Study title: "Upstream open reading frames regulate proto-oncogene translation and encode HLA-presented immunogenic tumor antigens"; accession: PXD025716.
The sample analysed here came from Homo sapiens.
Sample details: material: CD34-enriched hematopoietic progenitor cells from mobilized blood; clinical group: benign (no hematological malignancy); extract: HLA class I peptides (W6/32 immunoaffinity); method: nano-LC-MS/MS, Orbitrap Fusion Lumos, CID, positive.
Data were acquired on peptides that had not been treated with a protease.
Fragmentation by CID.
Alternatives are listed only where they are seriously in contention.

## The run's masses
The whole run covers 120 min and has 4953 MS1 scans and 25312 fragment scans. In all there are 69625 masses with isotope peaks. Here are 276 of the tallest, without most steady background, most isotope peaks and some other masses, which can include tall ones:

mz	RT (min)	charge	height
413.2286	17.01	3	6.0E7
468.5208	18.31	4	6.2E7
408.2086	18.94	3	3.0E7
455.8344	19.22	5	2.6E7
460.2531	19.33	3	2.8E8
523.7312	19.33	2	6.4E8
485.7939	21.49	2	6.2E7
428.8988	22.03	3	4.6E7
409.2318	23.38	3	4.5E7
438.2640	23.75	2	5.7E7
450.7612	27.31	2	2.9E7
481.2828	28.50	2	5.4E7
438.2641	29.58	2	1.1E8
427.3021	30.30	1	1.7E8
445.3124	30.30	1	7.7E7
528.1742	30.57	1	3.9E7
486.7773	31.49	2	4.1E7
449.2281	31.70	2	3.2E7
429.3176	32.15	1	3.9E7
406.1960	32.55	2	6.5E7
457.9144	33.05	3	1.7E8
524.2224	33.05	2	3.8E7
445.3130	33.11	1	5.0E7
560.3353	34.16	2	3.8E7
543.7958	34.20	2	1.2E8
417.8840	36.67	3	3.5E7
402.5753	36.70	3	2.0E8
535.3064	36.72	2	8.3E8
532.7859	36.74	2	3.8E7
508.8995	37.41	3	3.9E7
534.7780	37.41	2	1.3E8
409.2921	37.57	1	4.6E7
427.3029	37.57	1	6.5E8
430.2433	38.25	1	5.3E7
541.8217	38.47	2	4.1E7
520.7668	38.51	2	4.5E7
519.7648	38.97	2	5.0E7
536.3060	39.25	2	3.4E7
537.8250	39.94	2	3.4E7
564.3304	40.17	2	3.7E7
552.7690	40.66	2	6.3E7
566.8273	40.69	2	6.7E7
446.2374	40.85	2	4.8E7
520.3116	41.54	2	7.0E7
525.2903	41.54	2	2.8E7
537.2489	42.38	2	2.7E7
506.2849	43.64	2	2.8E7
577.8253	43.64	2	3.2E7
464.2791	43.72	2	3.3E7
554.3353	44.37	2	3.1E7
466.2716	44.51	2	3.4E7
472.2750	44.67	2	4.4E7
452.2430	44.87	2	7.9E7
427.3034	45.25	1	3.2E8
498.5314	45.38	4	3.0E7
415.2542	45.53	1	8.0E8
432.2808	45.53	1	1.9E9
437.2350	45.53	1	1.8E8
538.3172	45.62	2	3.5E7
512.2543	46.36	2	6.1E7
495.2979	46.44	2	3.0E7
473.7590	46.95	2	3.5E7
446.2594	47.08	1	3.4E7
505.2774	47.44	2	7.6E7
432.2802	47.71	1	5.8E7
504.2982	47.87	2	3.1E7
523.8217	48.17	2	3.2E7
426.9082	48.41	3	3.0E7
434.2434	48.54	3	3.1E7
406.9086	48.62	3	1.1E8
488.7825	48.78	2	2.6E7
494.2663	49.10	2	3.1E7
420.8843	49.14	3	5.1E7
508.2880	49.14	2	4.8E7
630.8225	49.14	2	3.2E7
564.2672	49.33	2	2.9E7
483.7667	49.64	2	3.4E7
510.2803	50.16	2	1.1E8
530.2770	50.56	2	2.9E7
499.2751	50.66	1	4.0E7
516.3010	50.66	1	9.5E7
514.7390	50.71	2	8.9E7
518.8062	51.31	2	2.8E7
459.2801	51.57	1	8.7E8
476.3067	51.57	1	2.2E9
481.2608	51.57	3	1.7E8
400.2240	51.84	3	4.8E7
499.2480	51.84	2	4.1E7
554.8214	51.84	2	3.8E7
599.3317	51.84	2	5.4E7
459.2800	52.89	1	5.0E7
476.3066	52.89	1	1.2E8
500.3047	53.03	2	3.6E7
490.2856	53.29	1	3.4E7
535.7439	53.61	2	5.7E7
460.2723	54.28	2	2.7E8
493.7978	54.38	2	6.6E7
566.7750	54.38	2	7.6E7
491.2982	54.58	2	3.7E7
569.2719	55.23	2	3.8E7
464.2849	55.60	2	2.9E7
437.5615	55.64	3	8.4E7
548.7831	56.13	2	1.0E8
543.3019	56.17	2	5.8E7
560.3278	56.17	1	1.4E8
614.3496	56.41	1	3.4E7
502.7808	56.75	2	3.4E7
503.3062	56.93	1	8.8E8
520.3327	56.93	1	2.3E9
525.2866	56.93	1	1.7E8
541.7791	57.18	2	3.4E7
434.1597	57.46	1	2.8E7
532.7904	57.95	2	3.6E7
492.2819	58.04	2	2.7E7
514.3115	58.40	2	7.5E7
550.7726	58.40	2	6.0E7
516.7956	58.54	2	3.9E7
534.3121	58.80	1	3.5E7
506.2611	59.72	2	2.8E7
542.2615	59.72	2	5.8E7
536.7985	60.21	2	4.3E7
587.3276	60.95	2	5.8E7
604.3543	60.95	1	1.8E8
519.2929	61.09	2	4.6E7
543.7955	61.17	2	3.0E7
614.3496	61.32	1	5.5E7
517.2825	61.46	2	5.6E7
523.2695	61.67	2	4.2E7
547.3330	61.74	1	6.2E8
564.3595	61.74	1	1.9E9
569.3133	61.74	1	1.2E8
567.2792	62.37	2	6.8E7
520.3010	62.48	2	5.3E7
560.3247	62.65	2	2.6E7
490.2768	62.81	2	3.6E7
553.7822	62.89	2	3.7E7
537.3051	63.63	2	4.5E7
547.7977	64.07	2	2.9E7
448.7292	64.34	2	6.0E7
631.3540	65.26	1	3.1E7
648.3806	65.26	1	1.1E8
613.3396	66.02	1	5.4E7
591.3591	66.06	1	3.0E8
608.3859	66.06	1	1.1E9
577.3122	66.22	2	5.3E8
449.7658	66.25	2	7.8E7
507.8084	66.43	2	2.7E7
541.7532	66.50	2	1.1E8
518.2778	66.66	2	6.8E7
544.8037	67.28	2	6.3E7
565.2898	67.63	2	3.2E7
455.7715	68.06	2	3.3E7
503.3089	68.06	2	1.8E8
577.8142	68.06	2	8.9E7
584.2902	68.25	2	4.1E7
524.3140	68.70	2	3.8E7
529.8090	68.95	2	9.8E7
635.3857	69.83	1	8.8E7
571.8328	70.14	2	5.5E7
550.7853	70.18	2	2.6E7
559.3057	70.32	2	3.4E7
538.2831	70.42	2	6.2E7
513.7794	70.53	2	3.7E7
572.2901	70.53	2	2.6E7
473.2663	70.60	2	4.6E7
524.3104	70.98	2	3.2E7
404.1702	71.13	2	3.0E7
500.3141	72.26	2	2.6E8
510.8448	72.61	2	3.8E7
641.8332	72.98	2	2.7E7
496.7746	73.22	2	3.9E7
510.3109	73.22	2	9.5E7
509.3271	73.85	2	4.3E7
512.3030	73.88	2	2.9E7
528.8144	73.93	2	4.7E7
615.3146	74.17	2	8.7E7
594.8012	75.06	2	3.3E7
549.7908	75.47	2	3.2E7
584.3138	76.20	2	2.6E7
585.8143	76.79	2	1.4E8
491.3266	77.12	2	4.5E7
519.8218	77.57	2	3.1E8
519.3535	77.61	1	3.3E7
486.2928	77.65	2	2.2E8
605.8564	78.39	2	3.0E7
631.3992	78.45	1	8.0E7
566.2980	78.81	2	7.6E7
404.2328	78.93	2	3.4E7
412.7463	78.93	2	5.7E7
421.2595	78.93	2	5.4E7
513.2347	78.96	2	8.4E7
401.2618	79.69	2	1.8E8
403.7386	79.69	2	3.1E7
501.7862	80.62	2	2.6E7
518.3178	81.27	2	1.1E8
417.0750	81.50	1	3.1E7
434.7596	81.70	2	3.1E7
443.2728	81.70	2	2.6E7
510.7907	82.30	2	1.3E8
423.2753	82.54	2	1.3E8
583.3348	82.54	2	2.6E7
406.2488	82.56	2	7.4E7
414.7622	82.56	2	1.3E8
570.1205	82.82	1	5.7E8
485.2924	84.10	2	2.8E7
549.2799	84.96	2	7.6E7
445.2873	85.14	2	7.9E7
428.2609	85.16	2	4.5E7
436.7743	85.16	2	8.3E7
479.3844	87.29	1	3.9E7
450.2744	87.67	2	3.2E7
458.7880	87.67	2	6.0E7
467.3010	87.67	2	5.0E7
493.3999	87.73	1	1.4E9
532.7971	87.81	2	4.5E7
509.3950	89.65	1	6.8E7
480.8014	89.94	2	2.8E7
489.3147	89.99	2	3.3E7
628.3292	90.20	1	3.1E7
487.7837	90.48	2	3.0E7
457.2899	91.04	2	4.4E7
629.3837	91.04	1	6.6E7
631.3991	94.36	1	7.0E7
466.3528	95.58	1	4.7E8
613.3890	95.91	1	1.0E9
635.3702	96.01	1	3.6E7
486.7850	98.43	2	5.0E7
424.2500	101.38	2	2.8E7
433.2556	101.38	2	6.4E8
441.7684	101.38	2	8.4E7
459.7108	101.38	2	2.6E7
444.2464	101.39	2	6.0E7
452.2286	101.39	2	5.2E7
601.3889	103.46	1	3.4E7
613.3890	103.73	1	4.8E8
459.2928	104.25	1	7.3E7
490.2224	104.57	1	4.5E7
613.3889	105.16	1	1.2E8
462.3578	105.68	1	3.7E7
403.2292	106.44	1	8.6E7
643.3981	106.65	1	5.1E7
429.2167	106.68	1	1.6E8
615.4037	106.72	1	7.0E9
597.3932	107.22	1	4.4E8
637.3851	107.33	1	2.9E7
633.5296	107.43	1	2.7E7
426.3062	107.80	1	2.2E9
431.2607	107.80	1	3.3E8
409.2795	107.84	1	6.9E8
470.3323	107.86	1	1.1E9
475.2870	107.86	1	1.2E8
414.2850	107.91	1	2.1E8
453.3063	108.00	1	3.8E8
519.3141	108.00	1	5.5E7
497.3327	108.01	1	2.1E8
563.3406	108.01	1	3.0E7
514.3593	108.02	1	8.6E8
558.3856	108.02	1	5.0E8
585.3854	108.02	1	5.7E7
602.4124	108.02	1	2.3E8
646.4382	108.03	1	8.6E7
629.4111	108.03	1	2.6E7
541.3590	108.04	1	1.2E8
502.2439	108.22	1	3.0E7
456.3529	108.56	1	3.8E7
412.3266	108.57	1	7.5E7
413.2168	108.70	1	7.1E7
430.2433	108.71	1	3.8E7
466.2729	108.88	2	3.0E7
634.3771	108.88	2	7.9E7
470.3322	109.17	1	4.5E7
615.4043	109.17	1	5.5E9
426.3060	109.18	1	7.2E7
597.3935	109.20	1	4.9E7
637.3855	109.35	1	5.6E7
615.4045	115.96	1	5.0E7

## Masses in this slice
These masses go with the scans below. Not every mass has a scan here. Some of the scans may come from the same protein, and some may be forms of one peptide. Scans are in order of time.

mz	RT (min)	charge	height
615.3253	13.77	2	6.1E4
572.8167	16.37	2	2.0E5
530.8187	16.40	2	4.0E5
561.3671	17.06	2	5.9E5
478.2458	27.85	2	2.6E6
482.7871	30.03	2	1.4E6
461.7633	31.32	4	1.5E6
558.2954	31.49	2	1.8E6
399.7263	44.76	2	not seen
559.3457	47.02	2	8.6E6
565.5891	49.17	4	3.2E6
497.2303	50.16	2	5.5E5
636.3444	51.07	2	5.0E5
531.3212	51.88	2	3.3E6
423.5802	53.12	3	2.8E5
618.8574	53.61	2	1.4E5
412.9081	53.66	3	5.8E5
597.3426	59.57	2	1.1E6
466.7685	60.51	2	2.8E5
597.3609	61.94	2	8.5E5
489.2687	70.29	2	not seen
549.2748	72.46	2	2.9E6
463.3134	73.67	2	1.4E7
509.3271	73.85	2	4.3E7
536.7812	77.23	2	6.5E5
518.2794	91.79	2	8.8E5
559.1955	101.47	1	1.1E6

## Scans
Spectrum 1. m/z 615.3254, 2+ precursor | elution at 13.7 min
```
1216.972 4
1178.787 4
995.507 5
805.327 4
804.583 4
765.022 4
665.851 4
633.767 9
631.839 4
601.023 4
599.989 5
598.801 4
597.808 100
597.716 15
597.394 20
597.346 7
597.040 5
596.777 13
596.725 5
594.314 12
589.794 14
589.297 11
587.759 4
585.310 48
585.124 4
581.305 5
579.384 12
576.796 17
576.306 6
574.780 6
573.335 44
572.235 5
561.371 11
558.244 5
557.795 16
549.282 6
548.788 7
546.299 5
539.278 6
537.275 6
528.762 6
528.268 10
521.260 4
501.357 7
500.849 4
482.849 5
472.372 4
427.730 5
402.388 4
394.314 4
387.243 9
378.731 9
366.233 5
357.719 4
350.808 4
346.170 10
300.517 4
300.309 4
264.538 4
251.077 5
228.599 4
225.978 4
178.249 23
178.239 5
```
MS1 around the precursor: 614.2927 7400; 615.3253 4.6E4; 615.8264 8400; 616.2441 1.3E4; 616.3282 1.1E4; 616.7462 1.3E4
Peaks accounted for: nothing assigned
Leading candidate: not identified

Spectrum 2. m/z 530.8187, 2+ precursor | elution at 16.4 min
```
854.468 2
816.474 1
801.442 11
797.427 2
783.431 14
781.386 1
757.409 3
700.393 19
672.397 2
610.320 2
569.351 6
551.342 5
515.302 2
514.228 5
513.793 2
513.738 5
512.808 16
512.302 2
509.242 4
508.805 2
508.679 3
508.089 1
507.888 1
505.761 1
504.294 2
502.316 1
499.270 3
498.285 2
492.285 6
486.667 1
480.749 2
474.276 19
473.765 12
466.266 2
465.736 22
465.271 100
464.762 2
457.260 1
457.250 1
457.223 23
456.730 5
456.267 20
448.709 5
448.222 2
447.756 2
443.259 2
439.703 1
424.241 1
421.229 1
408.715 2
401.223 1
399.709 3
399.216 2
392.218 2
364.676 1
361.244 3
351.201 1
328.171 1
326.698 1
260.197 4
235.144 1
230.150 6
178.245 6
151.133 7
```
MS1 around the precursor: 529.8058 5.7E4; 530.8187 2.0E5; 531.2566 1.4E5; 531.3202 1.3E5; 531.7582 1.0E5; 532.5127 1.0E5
Peaks accounted for: 260.197 -> y2+; 361.244 -> y3+; 492.285 -> y4+; 328.171 -> b3+; 456.267 -> b4+; 569.351 -> b5+; 700.393 -> b6+; 801.442 -> b7+; 401.223 -> b7++; 465.271 -> b8++; 474.276 -> y4-H2O+; 551.342 -> b5-H2O+; 783.431 -> b7-H2O+; 392.218 -> b7-H2O++; 672.397 -> a6+; 230.150 -> int(TK)
Leading candidate: GRNKIMTKL, 99%
From: Mast cell carboxypeptidase A (CPA3, P15088)

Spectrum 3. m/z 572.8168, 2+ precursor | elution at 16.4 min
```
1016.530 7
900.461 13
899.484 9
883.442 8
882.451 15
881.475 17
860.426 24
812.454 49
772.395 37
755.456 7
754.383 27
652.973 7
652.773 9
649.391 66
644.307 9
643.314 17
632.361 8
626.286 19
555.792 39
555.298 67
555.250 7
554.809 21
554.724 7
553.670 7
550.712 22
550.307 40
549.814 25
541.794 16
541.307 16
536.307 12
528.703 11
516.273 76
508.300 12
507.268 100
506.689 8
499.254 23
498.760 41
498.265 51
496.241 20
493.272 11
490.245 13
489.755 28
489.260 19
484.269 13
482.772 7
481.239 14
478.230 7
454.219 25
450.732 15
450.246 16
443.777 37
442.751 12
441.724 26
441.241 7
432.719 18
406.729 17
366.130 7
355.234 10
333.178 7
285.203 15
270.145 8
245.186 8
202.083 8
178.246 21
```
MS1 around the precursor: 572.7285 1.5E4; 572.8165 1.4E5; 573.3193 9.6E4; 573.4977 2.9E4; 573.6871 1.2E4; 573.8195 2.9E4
Peaks accounted for: 333.178 -> y3+; 496.241 -> y4+; 860.426 -> y7+; 1016.530 -> y8+; 285.203 -> b2+; 536.307 -> b4+; 649.391 -> b5+; 812.454 -> b6+; 406.729 -> b6++; 899.484 -> b7+; 450.246 -> b7++; 507.268 -> b8++; 478.230 -> y4-H2O+; 632.361 -> b5-NH3+; 881.475 -> b7-H2O+; 882.451 -> b7-NH3+; 441.241 -> b7-H2O++; 498.265 -> b8-H2O++; 498.760 -> b8-NH3++
Leading candidate: KRHNIYSNI, 99%
From: Poly(A) polymerase alpha (PAPOLA, P51003)

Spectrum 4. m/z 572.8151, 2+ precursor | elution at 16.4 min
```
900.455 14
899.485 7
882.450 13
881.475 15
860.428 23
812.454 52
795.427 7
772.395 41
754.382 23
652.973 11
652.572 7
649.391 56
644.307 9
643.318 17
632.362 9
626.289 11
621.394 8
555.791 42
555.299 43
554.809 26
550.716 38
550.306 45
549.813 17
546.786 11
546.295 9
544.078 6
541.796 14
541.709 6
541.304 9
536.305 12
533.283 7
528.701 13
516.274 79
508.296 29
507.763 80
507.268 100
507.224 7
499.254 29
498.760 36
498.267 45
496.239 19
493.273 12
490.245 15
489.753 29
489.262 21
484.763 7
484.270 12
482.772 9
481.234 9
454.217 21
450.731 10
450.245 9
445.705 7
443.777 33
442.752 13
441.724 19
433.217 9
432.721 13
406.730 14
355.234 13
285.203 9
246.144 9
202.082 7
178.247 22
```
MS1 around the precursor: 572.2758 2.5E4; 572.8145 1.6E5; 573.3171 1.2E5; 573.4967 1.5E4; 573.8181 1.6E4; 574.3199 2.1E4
Same precursor as scan 3 and at about the same time. The peaks in common include that scan's b5+, b6+, b6++, b7+, b7++, b8++, y4+ and y7+.
Peaks accounted for: 246.144 -> y2+; 496.239 -> y4+; 860.428 -> y7+; 285.203 -> b2+; 536.305 -> b4+; 649.391 -> b5+; 812.454 -> b6+; 406.730 -> b6++; 899.485 -> b7+; 450.245 -> b7++; 507.268 -> b8++; 632.362 -> b5-NH3+; 795.427 -> b6-NH3+; 881.475 -> b7-H2O+; 882.450 -> b7-NH3+; 498.267 -> b8-H2O++; 621.394 -> a5+
Leading candidate: KRHNIYSNI, 99%
From: Poly(A) polymerase alpha (PAPOLA, P51003)

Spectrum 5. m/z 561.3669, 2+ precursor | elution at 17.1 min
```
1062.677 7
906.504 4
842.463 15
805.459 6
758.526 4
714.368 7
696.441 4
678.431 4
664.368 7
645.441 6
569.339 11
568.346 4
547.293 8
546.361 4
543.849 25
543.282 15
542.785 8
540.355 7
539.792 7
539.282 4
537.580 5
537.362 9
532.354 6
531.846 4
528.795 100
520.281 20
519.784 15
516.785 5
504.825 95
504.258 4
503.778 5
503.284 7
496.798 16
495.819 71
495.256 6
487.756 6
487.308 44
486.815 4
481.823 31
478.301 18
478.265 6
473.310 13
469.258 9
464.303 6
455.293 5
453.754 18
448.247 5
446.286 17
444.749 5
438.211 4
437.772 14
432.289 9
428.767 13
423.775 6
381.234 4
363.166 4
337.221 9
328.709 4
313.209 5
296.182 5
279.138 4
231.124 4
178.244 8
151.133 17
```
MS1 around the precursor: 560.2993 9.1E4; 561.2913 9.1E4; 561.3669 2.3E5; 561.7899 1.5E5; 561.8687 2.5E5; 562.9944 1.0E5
Peaks accounted for: 568.346 -> y5+; 696.441 -> y6+; 313.209 -> b2+; 446.286 -> b7++; 495.819 -> b8++; 678.431 -> y6-H2O+; 296.182 -> b2-NH3+; 537.362 -> b4-NH3+; 337.221 -> b5-H2O++; 381.234 -> b6-NH3++; 437.772 -> b7-NH3++; 486.815 -> b8-H2O++; 487.308 -> b8-NH3++
Leading candidate: RRLKHSLVL, 99%
From: Coagulation factor V (F5, P12259)

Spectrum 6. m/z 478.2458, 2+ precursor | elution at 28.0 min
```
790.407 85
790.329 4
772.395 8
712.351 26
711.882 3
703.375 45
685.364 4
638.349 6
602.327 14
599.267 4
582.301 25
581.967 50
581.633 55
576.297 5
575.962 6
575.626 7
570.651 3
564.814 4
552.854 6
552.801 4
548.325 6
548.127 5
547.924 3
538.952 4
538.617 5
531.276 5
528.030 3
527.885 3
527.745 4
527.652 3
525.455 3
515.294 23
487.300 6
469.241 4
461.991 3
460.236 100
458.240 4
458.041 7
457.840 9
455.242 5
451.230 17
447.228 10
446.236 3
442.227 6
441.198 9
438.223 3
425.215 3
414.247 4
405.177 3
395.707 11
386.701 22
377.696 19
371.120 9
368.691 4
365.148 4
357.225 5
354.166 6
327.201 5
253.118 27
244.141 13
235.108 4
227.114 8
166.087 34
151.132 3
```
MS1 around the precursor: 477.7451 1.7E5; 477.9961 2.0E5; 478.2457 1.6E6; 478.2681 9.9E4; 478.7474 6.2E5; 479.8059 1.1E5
Peaks accounted for: 166.087 -> y1+; 253.118 -> y2+; 354.166 -> y3+; 441.198 -> y4+; 599.267 -> y6+; 712.351 -> y7+; 244.141 -> b2+; 357.225 -> b3+; 414.247 -> b4+; 515.294 -> b5+; 602.327 -> b6+; 703.375 -> b7+; 790.407 -> b8+; 395.707 -> b8++; 235.108 -> y2-H2O+; 227.114 -> b2-NH3+; 685.364 -> b7-H2O+; 772.395 -> b8-H2O+; 386.701 -> b8-H2O++; 487.300 -> a5+; 469.241 -> prec-H2O++
Leading candidate: SRIGTSTSF, 99%
From: Kinesin-like protein KIF20A (KIF20A, O95235)

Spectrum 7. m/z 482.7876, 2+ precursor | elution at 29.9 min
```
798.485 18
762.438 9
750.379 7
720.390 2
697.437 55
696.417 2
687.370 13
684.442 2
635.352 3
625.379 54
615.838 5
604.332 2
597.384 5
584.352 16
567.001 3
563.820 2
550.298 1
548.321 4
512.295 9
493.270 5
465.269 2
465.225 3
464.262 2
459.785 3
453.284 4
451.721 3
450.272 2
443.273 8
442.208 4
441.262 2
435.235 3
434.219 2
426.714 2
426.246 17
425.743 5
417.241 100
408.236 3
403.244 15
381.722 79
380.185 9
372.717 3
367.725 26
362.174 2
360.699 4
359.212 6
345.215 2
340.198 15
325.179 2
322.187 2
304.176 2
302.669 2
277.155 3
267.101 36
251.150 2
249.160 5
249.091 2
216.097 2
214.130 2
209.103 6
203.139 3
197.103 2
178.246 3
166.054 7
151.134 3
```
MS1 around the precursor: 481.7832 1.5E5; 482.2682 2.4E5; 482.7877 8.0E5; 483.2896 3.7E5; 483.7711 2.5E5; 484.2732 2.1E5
Peaks accounted for: 203.139 -> y2+; 340.198 -> y3+; 453.284 -> y4+; 214.130 -> b2+; 512.295 -> b5+; 625.379 -> b6+; 762.438 -> b7+; 381.722 -> b7++; 417.241 -> b8++; 322.187 -> y3-H2O+; 197.103 -> b2-NH3+; 372.717 -> b7-H2O++; 408.236 -> b8-H2O++; 597.384 -> a6+; 209.103 -> int(HA); 251.150 -> int(IH)
Leading candidate: GRNALIHAL, 99%
From: 2-5A-dependent ribonuclease (RNASEL, Q05823)

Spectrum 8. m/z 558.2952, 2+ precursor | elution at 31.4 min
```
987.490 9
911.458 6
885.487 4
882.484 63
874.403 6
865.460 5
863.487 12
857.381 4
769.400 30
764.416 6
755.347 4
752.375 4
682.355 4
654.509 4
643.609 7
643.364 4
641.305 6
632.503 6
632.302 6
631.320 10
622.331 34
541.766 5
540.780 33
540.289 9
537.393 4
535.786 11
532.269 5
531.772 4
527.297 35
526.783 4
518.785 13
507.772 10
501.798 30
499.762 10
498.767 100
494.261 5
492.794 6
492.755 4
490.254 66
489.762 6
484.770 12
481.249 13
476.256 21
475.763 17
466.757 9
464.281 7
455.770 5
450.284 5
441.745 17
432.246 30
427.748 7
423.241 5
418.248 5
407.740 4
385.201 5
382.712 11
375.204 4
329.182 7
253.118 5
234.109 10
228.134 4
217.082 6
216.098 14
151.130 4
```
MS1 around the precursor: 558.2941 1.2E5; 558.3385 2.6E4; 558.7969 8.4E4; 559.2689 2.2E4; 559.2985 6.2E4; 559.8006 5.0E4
Peaks accounted for: 234.109 -> y2+; 494.261 -> y4+; 631.320 -> y5+; 874.403 -> y7+; 987.490 -> y8+; 622.331 -> b5+; 769.400 -> b6+; 385.201 -> b6++; 882.484 -> b7+; 441.745 -> b7++; 498.767 -> b8++; 216.098 -> y2-H2O+; 217.082 -> y2-NH3+; 329.182 -> y3-H2O+; 857.381 -> y7-NH3+; 752.375 -> b6-NH3+; 865.460 -> b7-NH3+; 489.762 -> b8-H2O++; 490.254 -> b8-NH3++; 228.134 -> int(LN); 375.204 -> int(FLN)
Leading candidate: KLNEHFLNT, 99%
From: Isocitrate dehydrogenase [NADP], mitochondrial (IDH2, P48735)

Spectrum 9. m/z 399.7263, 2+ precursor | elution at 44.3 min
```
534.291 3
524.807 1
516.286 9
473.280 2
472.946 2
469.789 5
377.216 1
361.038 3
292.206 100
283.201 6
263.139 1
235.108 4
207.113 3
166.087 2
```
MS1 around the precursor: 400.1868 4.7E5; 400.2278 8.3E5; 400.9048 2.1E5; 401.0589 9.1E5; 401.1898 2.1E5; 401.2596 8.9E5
Peaks accounted for: nothing assigned
Leading candidate: unidentified

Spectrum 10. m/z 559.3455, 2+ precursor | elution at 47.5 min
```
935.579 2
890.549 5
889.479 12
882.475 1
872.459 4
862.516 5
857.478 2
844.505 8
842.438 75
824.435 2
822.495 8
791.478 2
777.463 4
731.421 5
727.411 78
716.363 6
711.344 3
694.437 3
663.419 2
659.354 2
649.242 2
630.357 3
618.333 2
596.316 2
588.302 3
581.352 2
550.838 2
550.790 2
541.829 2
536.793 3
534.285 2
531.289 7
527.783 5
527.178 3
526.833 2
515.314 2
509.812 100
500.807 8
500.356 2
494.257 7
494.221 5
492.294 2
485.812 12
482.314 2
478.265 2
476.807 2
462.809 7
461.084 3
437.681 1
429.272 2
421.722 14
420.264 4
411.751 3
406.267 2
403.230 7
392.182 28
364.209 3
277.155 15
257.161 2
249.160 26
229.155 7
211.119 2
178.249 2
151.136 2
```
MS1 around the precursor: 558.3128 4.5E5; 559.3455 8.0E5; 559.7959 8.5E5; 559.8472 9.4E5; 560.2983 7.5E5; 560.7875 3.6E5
Peaks accounted for: 500.356 -> y4+; 663.419 -> y5+; 777.463 -> y6+; 890.549 -> y7+; 618.333 -> b5+; 731.421 -> b6+; 844.505 -> b7+; 500.807 -> b8++; 257.161 -> y2-NH3+; 515.314 -> y8-NH3++; 211.119 -> b2-NH3+; 492.294 -> b8-NH3++; 550.838 -> prec-NH3++
Leading candidate: ARLNYLLRV, 90%
From: Glycogen [starch] synthase, muscle (GYS1, P13807)

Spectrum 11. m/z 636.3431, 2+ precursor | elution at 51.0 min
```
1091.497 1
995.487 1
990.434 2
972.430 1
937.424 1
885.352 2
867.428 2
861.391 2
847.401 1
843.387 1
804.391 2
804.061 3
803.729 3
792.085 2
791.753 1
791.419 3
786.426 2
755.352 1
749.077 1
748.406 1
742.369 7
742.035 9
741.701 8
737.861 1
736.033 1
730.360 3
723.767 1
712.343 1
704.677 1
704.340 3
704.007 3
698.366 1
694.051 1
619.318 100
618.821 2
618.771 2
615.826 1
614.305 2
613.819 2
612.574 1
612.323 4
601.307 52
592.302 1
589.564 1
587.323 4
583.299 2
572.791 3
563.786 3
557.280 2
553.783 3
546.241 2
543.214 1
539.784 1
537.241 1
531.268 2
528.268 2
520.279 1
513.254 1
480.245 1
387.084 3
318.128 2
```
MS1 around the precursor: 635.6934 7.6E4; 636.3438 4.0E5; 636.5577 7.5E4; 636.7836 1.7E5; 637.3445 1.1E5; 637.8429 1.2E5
Peaks accounted for: nothing assigned
Leading candidate: unassigned

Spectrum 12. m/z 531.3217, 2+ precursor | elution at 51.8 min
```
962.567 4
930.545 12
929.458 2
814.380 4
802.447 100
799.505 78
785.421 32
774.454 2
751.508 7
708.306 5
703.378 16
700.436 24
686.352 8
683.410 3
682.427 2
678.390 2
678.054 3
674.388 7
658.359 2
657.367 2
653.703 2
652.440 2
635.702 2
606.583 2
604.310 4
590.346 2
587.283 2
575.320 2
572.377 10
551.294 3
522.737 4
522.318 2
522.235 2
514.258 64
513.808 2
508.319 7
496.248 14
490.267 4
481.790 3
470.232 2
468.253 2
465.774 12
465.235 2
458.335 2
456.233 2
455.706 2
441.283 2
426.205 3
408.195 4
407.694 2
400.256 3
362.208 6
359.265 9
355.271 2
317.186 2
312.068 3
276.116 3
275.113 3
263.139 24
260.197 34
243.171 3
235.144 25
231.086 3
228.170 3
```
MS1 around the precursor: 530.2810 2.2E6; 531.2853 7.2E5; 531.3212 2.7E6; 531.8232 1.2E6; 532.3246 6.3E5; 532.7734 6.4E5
Peaks accounted for: 260.197 -> y2+; 359.265 -> y3+; 458.335 -> y4+; 572.377 -> y5+; 700.436 -> y6+; 799.505 -> y7+; 400.256 -> y7++; 962.567 -> y8+; 481.790 -> y8++; 263.139 -> b2+; 362.208 -> b3+; 490.267 -> b4+; 604.310 -> b5+; 703.378 -> b6+; 802.447 -> b7+; 930.545 -> b8+; 465.774 -> b8++; 243.171 -> y2-NH3+; 683.410 -> y6-NH3+; 587.283 -> b5-NH3+; 686.352 -> b6-NH3+; 785.421 -> b7-NH3+; 235.144 -> a2+; 774.454 -> a7+; 522.318 -> prec-H2O++; 228.170 -> int(VK); 441.283 -> int(NVVK)
Leading candidate: VYVQNVVKL, 99%
From: AP-3 complex subunit delta-1 (AP3D1, O14617)

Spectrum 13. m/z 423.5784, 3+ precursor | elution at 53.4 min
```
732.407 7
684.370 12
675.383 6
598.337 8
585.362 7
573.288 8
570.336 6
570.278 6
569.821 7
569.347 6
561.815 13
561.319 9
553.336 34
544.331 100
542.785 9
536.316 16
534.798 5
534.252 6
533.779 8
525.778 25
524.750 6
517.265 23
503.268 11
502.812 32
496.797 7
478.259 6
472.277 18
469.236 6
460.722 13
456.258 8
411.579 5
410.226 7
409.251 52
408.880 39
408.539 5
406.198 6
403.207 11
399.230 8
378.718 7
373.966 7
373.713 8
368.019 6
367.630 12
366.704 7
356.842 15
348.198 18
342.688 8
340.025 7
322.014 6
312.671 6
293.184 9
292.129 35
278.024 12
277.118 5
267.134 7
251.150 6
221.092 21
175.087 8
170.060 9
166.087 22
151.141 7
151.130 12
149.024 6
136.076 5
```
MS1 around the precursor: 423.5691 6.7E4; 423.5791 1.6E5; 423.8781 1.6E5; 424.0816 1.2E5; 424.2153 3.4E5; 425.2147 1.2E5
Peaks accounted for: 472.277 -> y4+; 585.362 -> y5+; 293.184 -> y5++; 456.258 -> b4+; 569.347 -> b5+; 684.370 -> b6+; 342.688 -> b6++; 399.230 -> b7++
Leading candidate: RALDIDLDKPL, 90%
From: AP-3 complex subunit delta-1 (AP3D1, O14617)

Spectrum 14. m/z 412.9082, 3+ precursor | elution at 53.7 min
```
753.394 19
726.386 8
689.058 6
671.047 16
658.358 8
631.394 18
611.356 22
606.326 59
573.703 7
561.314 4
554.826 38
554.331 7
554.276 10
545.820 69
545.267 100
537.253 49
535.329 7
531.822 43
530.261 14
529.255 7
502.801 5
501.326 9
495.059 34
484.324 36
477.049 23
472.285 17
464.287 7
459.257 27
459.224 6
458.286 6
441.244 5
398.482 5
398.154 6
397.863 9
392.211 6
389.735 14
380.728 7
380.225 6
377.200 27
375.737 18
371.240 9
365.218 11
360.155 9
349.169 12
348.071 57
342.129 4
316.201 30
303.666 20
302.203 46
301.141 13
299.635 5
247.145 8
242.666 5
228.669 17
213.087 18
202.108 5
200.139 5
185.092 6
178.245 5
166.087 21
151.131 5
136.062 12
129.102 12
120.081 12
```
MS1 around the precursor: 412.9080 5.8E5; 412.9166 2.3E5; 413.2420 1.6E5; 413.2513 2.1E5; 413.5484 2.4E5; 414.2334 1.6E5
Peaks accounted for: 459.257 -> y4+; 606.326 -> y5+; 303.666 -> y5++; 753.394 -> y6+; 377.200 -> y6++; 371.240 -> b3+; 484.324 -> b4+; 242.666 -> b4++; 631.394 -> b5+; 316.201 -> b5++; 389.735 -> b6++; 129.102 -> y1-H2O+; 441.244 -> y4-H2O+; 380.728 -> b6-H2O++; 120.081 -> Imm-F
Leading candidate: TRILFFNTPK, 90%
From: 26S proteasome non-ATPase regulatory subunit 8 (PSMD8, P48556)

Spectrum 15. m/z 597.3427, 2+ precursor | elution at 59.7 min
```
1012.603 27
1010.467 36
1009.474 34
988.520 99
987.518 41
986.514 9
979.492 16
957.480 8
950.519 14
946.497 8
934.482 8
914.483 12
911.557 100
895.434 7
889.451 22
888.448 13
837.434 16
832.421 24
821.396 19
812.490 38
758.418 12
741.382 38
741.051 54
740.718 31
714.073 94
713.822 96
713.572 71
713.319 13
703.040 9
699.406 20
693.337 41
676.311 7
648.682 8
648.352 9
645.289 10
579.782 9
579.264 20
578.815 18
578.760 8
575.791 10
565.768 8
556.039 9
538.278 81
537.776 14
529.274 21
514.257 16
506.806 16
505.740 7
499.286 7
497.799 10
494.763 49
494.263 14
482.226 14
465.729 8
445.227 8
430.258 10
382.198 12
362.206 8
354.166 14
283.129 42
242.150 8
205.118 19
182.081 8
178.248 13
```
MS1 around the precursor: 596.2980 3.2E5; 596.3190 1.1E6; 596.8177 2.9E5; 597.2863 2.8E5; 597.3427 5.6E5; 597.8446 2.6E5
Peaks accounted for: 182.081 -> y1+; 283.129 -> y2+; 382.198 -> y3+; 499.286 -> b4+; 699.406 -> b6+; 812.490 -> b7+; 911.557 -> b8+; 1012.603 -> b9+; 506.806 -> b9++; 497.799 -> b9-H2O++
Leading candidate: KELQSLLVTY, 99%
From: Rho guanine nucleotide exchange factor 6 (ARHGEF6, Q15052)

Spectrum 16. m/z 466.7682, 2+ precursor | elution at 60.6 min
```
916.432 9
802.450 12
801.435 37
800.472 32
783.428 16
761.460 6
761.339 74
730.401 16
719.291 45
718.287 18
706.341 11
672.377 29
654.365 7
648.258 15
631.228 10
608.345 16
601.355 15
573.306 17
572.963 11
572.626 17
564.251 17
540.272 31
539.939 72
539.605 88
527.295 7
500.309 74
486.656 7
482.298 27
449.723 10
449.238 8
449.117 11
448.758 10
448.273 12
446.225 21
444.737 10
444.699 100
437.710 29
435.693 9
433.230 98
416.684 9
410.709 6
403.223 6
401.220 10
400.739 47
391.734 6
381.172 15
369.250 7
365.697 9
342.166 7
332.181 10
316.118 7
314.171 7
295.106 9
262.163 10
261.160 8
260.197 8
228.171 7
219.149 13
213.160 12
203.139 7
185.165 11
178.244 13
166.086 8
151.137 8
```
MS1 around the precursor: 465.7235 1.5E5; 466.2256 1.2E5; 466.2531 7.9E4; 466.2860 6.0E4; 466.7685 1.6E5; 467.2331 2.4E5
Peaks accounted for: 203.139 -> y2+; 332.181 -> y3+; 433.230 -> y4+; 213.160 -> b2+; 500.309 -> b5+; 601.355 -> b6+; 730.401 -> b7+; 801.435 -> b8+; 314.171 -> y3-H2O+; 482.298 -> b5-H2O+; 783.428 -> b8-H2O+; 185.165 -> a2+
Leading candidate: VLTSVTEAL, 99%
From: C-myc promoter-binding protein (DENND4A, Q7Z401)

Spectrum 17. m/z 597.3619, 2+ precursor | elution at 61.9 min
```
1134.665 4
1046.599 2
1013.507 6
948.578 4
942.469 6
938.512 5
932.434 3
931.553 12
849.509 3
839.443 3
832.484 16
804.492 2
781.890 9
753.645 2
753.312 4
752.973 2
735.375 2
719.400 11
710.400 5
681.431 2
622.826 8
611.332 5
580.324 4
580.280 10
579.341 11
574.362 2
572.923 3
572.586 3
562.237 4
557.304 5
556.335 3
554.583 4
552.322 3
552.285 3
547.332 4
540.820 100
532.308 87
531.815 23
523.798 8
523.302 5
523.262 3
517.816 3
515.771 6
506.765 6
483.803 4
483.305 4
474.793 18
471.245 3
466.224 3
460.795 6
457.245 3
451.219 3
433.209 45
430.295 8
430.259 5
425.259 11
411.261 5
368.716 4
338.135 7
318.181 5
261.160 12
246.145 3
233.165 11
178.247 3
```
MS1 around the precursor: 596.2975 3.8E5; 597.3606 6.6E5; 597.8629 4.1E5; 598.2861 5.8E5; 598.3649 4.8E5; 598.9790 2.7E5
Peaks accounted for: 246.145 -> y2+; 368.716 -> b5++; 849.509 -> b6+; 425.259 -> b6++; 948.578 -> b7+; 474.793 -> b7++; 531.815 -> b8++; 556.335 -> b4-NH3+; 719.400 -> b5-NH3+; 832.484 -> b6-NH3+; 931.553 -> b7-NH3+; 523.302 -> b8-NH3++
Leading candidate: RRFLYIVNL, 98%
From: GATOR2 complex protein WDR59 (WDR59, Q6PJI9)

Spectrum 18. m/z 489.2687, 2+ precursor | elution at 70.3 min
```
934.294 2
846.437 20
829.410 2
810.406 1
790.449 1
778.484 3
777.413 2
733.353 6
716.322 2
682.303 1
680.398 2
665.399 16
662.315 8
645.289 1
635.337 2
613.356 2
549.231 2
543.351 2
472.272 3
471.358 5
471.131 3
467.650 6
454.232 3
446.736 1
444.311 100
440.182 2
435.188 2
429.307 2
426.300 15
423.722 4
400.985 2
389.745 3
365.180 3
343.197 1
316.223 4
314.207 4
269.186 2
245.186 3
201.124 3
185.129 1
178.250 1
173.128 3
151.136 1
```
Peaks accounted for: 245.186 -> y2+; 316.223 -> y3+; 429.307 -> y4+; 543.351 -> y5+; 435.188 -> b4+; 549.231 -> b5+; 662.315 -> b6+; 733.353 -> b7+; 846.437 -> b8+; 645.289 -> b6-NH3+; 716.322 -> b7-NH3+; 829.410 -> b8-NH3+
Leading candidate: TEFGNLALI, 70%; else AYAENIALL, 20%
The evidence is split between these peptides.

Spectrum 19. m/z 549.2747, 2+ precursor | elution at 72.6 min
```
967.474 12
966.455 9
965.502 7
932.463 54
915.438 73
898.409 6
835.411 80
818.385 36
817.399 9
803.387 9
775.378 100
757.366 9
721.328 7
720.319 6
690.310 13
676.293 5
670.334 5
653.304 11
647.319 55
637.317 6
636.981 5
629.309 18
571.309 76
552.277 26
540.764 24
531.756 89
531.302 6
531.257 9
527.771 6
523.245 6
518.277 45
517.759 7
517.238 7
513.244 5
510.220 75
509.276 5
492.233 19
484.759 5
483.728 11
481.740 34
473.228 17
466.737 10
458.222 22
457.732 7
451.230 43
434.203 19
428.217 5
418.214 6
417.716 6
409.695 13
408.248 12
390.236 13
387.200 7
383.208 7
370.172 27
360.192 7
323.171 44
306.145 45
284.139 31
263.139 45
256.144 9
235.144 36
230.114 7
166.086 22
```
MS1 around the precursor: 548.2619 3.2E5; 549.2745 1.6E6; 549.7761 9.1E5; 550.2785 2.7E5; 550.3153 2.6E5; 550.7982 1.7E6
Peaks accounted for: 166.086 -> y1+; 263.139 -> y2+; 360.192 -> y3+; 835.411 -> b7+; 932.463 -> b8+; 466.737 -> b8++; 721.328 -> b6-NH3+; 817.399 -> b7-H2O+; 818.385 -> b7-NH3+; 409.695 -> b7-NH3++; 915.438 -> b8-NH3+; 457.732 -> b8-H2O++; 458.222 -> b8-NH3++; 540.764 -> prec-NH3++
Leading candidate: FRGETFPPF, 80%
From: Uncharacterized protein CXorf58 (CXorf58, Q96LI9), if the peptide is right

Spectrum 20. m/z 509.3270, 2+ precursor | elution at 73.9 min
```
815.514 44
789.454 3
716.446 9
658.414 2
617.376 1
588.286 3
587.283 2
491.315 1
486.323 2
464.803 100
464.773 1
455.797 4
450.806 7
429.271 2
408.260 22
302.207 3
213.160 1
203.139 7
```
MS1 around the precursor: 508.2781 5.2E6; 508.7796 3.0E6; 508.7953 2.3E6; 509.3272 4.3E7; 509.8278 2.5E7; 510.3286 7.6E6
Peaks accounted for: 203.139 -> y2+; 302.207 -> y3+; 617.376 -> b5+; 716.446 -> b6+; 815.514 -> b7+; 408.260 -> b7++; 464.803 -> b8++; 455.797 -> b8-H2O++; 213.160 -> int(VL)
Leading candidate: RLLSFVVLA, 80%; else TRLFVVVLA, 20%
The evidence is split between these peptides.
From: Translocon-associated protein subunit beta (SSR2, P43308), if the peptide is right

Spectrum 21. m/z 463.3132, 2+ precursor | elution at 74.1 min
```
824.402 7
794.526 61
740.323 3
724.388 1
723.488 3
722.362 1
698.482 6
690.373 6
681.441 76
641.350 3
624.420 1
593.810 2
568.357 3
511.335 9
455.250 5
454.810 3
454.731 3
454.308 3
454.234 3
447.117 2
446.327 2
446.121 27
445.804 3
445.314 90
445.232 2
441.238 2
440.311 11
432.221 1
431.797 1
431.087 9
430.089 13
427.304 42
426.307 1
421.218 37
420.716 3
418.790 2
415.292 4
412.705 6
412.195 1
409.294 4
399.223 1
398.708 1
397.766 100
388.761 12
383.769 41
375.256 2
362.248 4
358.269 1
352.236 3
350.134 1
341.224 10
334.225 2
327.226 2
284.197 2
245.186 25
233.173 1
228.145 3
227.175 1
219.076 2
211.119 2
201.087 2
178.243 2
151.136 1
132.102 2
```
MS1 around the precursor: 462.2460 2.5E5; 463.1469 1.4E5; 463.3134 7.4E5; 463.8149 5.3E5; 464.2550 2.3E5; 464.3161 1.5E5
Peaks accounted for: 132.102 -> y1+; 245.186 -> y2+; 358.269 -> y3+; 415.292 -> y4+; 698.482 -> y7+; 228.145 -> b2+; 511.335 -> b5+; 568.357 -> b6+; 681.441 -> b7+; 794.526 -> b8+; 397.766 -> b8++; 227.175 -> y2-H2O+; 211.119 -> b2-NH3+; 388.761 -> b8-H2O++; 454.308 -> prec-H2O++; 284.197 -> int(LGL)
Leading candidate: ARLGLGLLL, 95%
From: Signal transducer CD24 (CD24, P25063)

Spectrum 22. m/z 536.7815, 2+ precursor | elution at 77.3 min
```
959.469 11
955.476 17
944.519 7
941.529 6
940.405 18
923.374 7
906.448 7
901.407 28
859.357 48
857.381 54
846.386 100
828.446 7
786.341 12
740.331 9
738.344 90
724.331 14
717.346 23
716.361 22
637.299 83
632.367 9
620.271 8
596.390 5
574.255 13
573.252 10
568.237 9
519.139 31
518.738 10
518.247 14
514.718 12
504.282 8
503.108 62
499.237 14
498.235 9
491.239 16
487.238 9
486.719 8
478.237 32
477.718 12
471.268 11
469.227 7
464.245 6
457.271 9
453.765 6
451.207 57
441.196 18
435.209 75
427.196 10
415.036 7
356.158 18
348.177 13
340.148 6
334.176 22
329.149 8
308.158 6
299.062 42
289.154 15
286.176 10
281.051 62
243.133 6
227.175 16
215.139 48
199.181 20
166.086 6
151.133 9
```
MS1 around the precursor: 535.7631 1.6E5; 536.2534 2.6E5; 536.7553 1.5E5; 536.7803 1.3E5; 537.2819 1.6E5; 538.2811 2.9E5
Peaks accounted for: 166.086 -> y1+; 441.196 -> y4+; 717.346 -> y6+; 846.386 -> y7+; 959.469 -> y8+; 227.175 -> b2+; 632.367 -> b5+; 199.181 -> a2+
Leading candidate: IIEYLSTSF, 90%
From: Protein unc-79 homolog (UNC79, Q9P2D8)
Probably mixed in: FFDNISSEL, charge 2, m/z 536.25; its peaks: 348.177 -> y3+; 435.209 -> y4+; 637.299 -> b5+; 724.331 -> b6+; 940.405 -> b8+

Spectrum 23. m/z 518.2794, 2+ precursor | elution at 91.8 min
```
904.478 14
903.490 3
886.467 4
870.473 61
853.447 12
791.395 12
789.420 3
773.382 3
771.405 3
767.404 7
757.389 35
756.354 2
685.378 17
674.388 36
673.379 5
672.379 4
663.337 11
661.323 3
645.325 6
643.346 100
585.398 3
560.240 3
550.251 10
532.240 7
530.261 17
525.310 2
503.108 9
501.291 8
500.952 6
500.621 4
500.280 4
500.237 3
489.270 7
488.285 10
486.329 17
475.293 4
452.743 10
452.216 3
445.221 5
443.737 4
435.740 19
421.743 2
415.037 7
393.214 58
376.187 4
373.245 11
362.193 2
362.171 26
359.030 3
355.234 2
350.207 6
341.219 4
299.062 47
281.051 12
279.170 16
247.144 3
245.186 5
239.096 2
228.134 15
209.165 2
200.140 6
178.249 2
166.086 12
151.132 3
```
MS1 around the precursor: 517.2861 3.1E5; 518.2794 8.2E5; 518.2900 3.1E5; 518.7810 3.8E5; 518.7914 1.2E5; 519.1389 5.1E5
Peaks accounted for: 166.086 -> y1+; 279.170 -> y2+; 393.214 -> y3+; 674.388 -> y6+; 789.420 -> y7+; 247.144 -> b2+; 362.171 -> b3+; 530.261 -> b5+; 643.346 -> b6+; 757.389 -> b7+; 870.473 -> b8+; 376.187 -> y3-NH3+; 488.285 -> y4-H2O+; 489.270 -> y4-NH3+; 771.405 -> y7-H2O+; 853.447 -> b8-NH3+; 200.140 -> int(LN-CO); 228.134 -> int(LN); 341.219 -> int(LNL)
Leading candidate: VFDPALNLF, 99%
From: Ubiquitin-protein ligase E3B (UBE3B, Q7Z3V4)

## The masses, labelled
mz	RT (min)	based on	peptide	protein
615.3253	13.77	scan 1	unknown	-
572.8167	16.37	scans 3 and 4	KRHNIYSNI	PAPOLA
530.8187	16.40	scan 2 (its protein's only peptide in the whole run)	GRNKIMTKL	CPA3 (rests on one peptide)
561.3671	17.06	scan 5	RRLKHSLVL	F5
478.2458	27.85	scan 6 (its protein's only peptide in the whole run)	SRIGTSTSF	KIF20A (rests on one peptide)
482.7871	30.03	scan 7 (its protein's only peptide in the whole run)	GRNALIHAL	RNASEL (rests on one peptide)
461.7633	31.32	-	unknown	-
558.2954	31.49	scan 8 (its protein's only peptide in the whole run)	KLNEHFLNT	IDH2 (rests on one peptide)
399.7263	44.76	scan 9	unknown	-
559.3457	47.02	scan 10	ARLNYLLRV	GYS1
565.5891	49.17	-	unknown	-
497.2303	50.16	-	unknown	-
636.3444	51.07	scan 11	unknown	-
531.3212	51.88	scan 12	VYVQNVVKL	AP3D1
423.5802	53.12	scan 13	RALDIDLDKPL	AP3D1
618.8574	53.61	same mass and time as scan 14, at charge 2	TRILFFNTPK	PSMD8
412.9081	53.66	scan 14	TRILFFNTPK	PSMD8
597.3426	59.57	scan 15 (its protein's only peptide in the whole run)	KELQSLLVTY	ARHGEF6 (rests on one peptide)
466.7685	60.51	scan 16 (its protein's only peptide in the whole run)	VLTSVTEAL	DENND4A (rests on one peptide)
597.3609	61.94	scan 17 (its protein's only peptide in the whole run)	RRFLYIVNL	WDR59 (rests on one peptide)
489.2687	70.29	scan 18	TEFGNLALI (uncertain)	-
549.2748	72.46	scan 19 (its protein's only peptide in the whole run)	FRGETFPPF (uncertain)	CXorf58, if the peptide is right (rests on one peptide)
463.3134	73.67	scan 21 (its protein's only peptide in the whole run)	ARLGLGLLL	CD24 (rests on one peptide)
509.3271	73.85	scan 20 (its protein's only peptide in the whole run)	RLLSFVVLA (uncertain)	SSR2, if the peptide is right (rests on one peptide)
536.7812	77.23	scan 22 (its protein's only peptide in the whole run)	IIEYLSTSF	UNC79 (rests on one peptide)
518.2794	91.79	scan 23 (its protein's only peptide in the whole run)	VFDPALNLF	UBE3B (rests on one peptide)
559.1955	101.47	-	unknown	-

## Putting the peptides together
- Scans 12 and 13: 2 peptides of AP-3 complex subunit delta-1 (AP3D1, O14617). These scans cover residues 521-529 and 800-810 of its 1153 residues.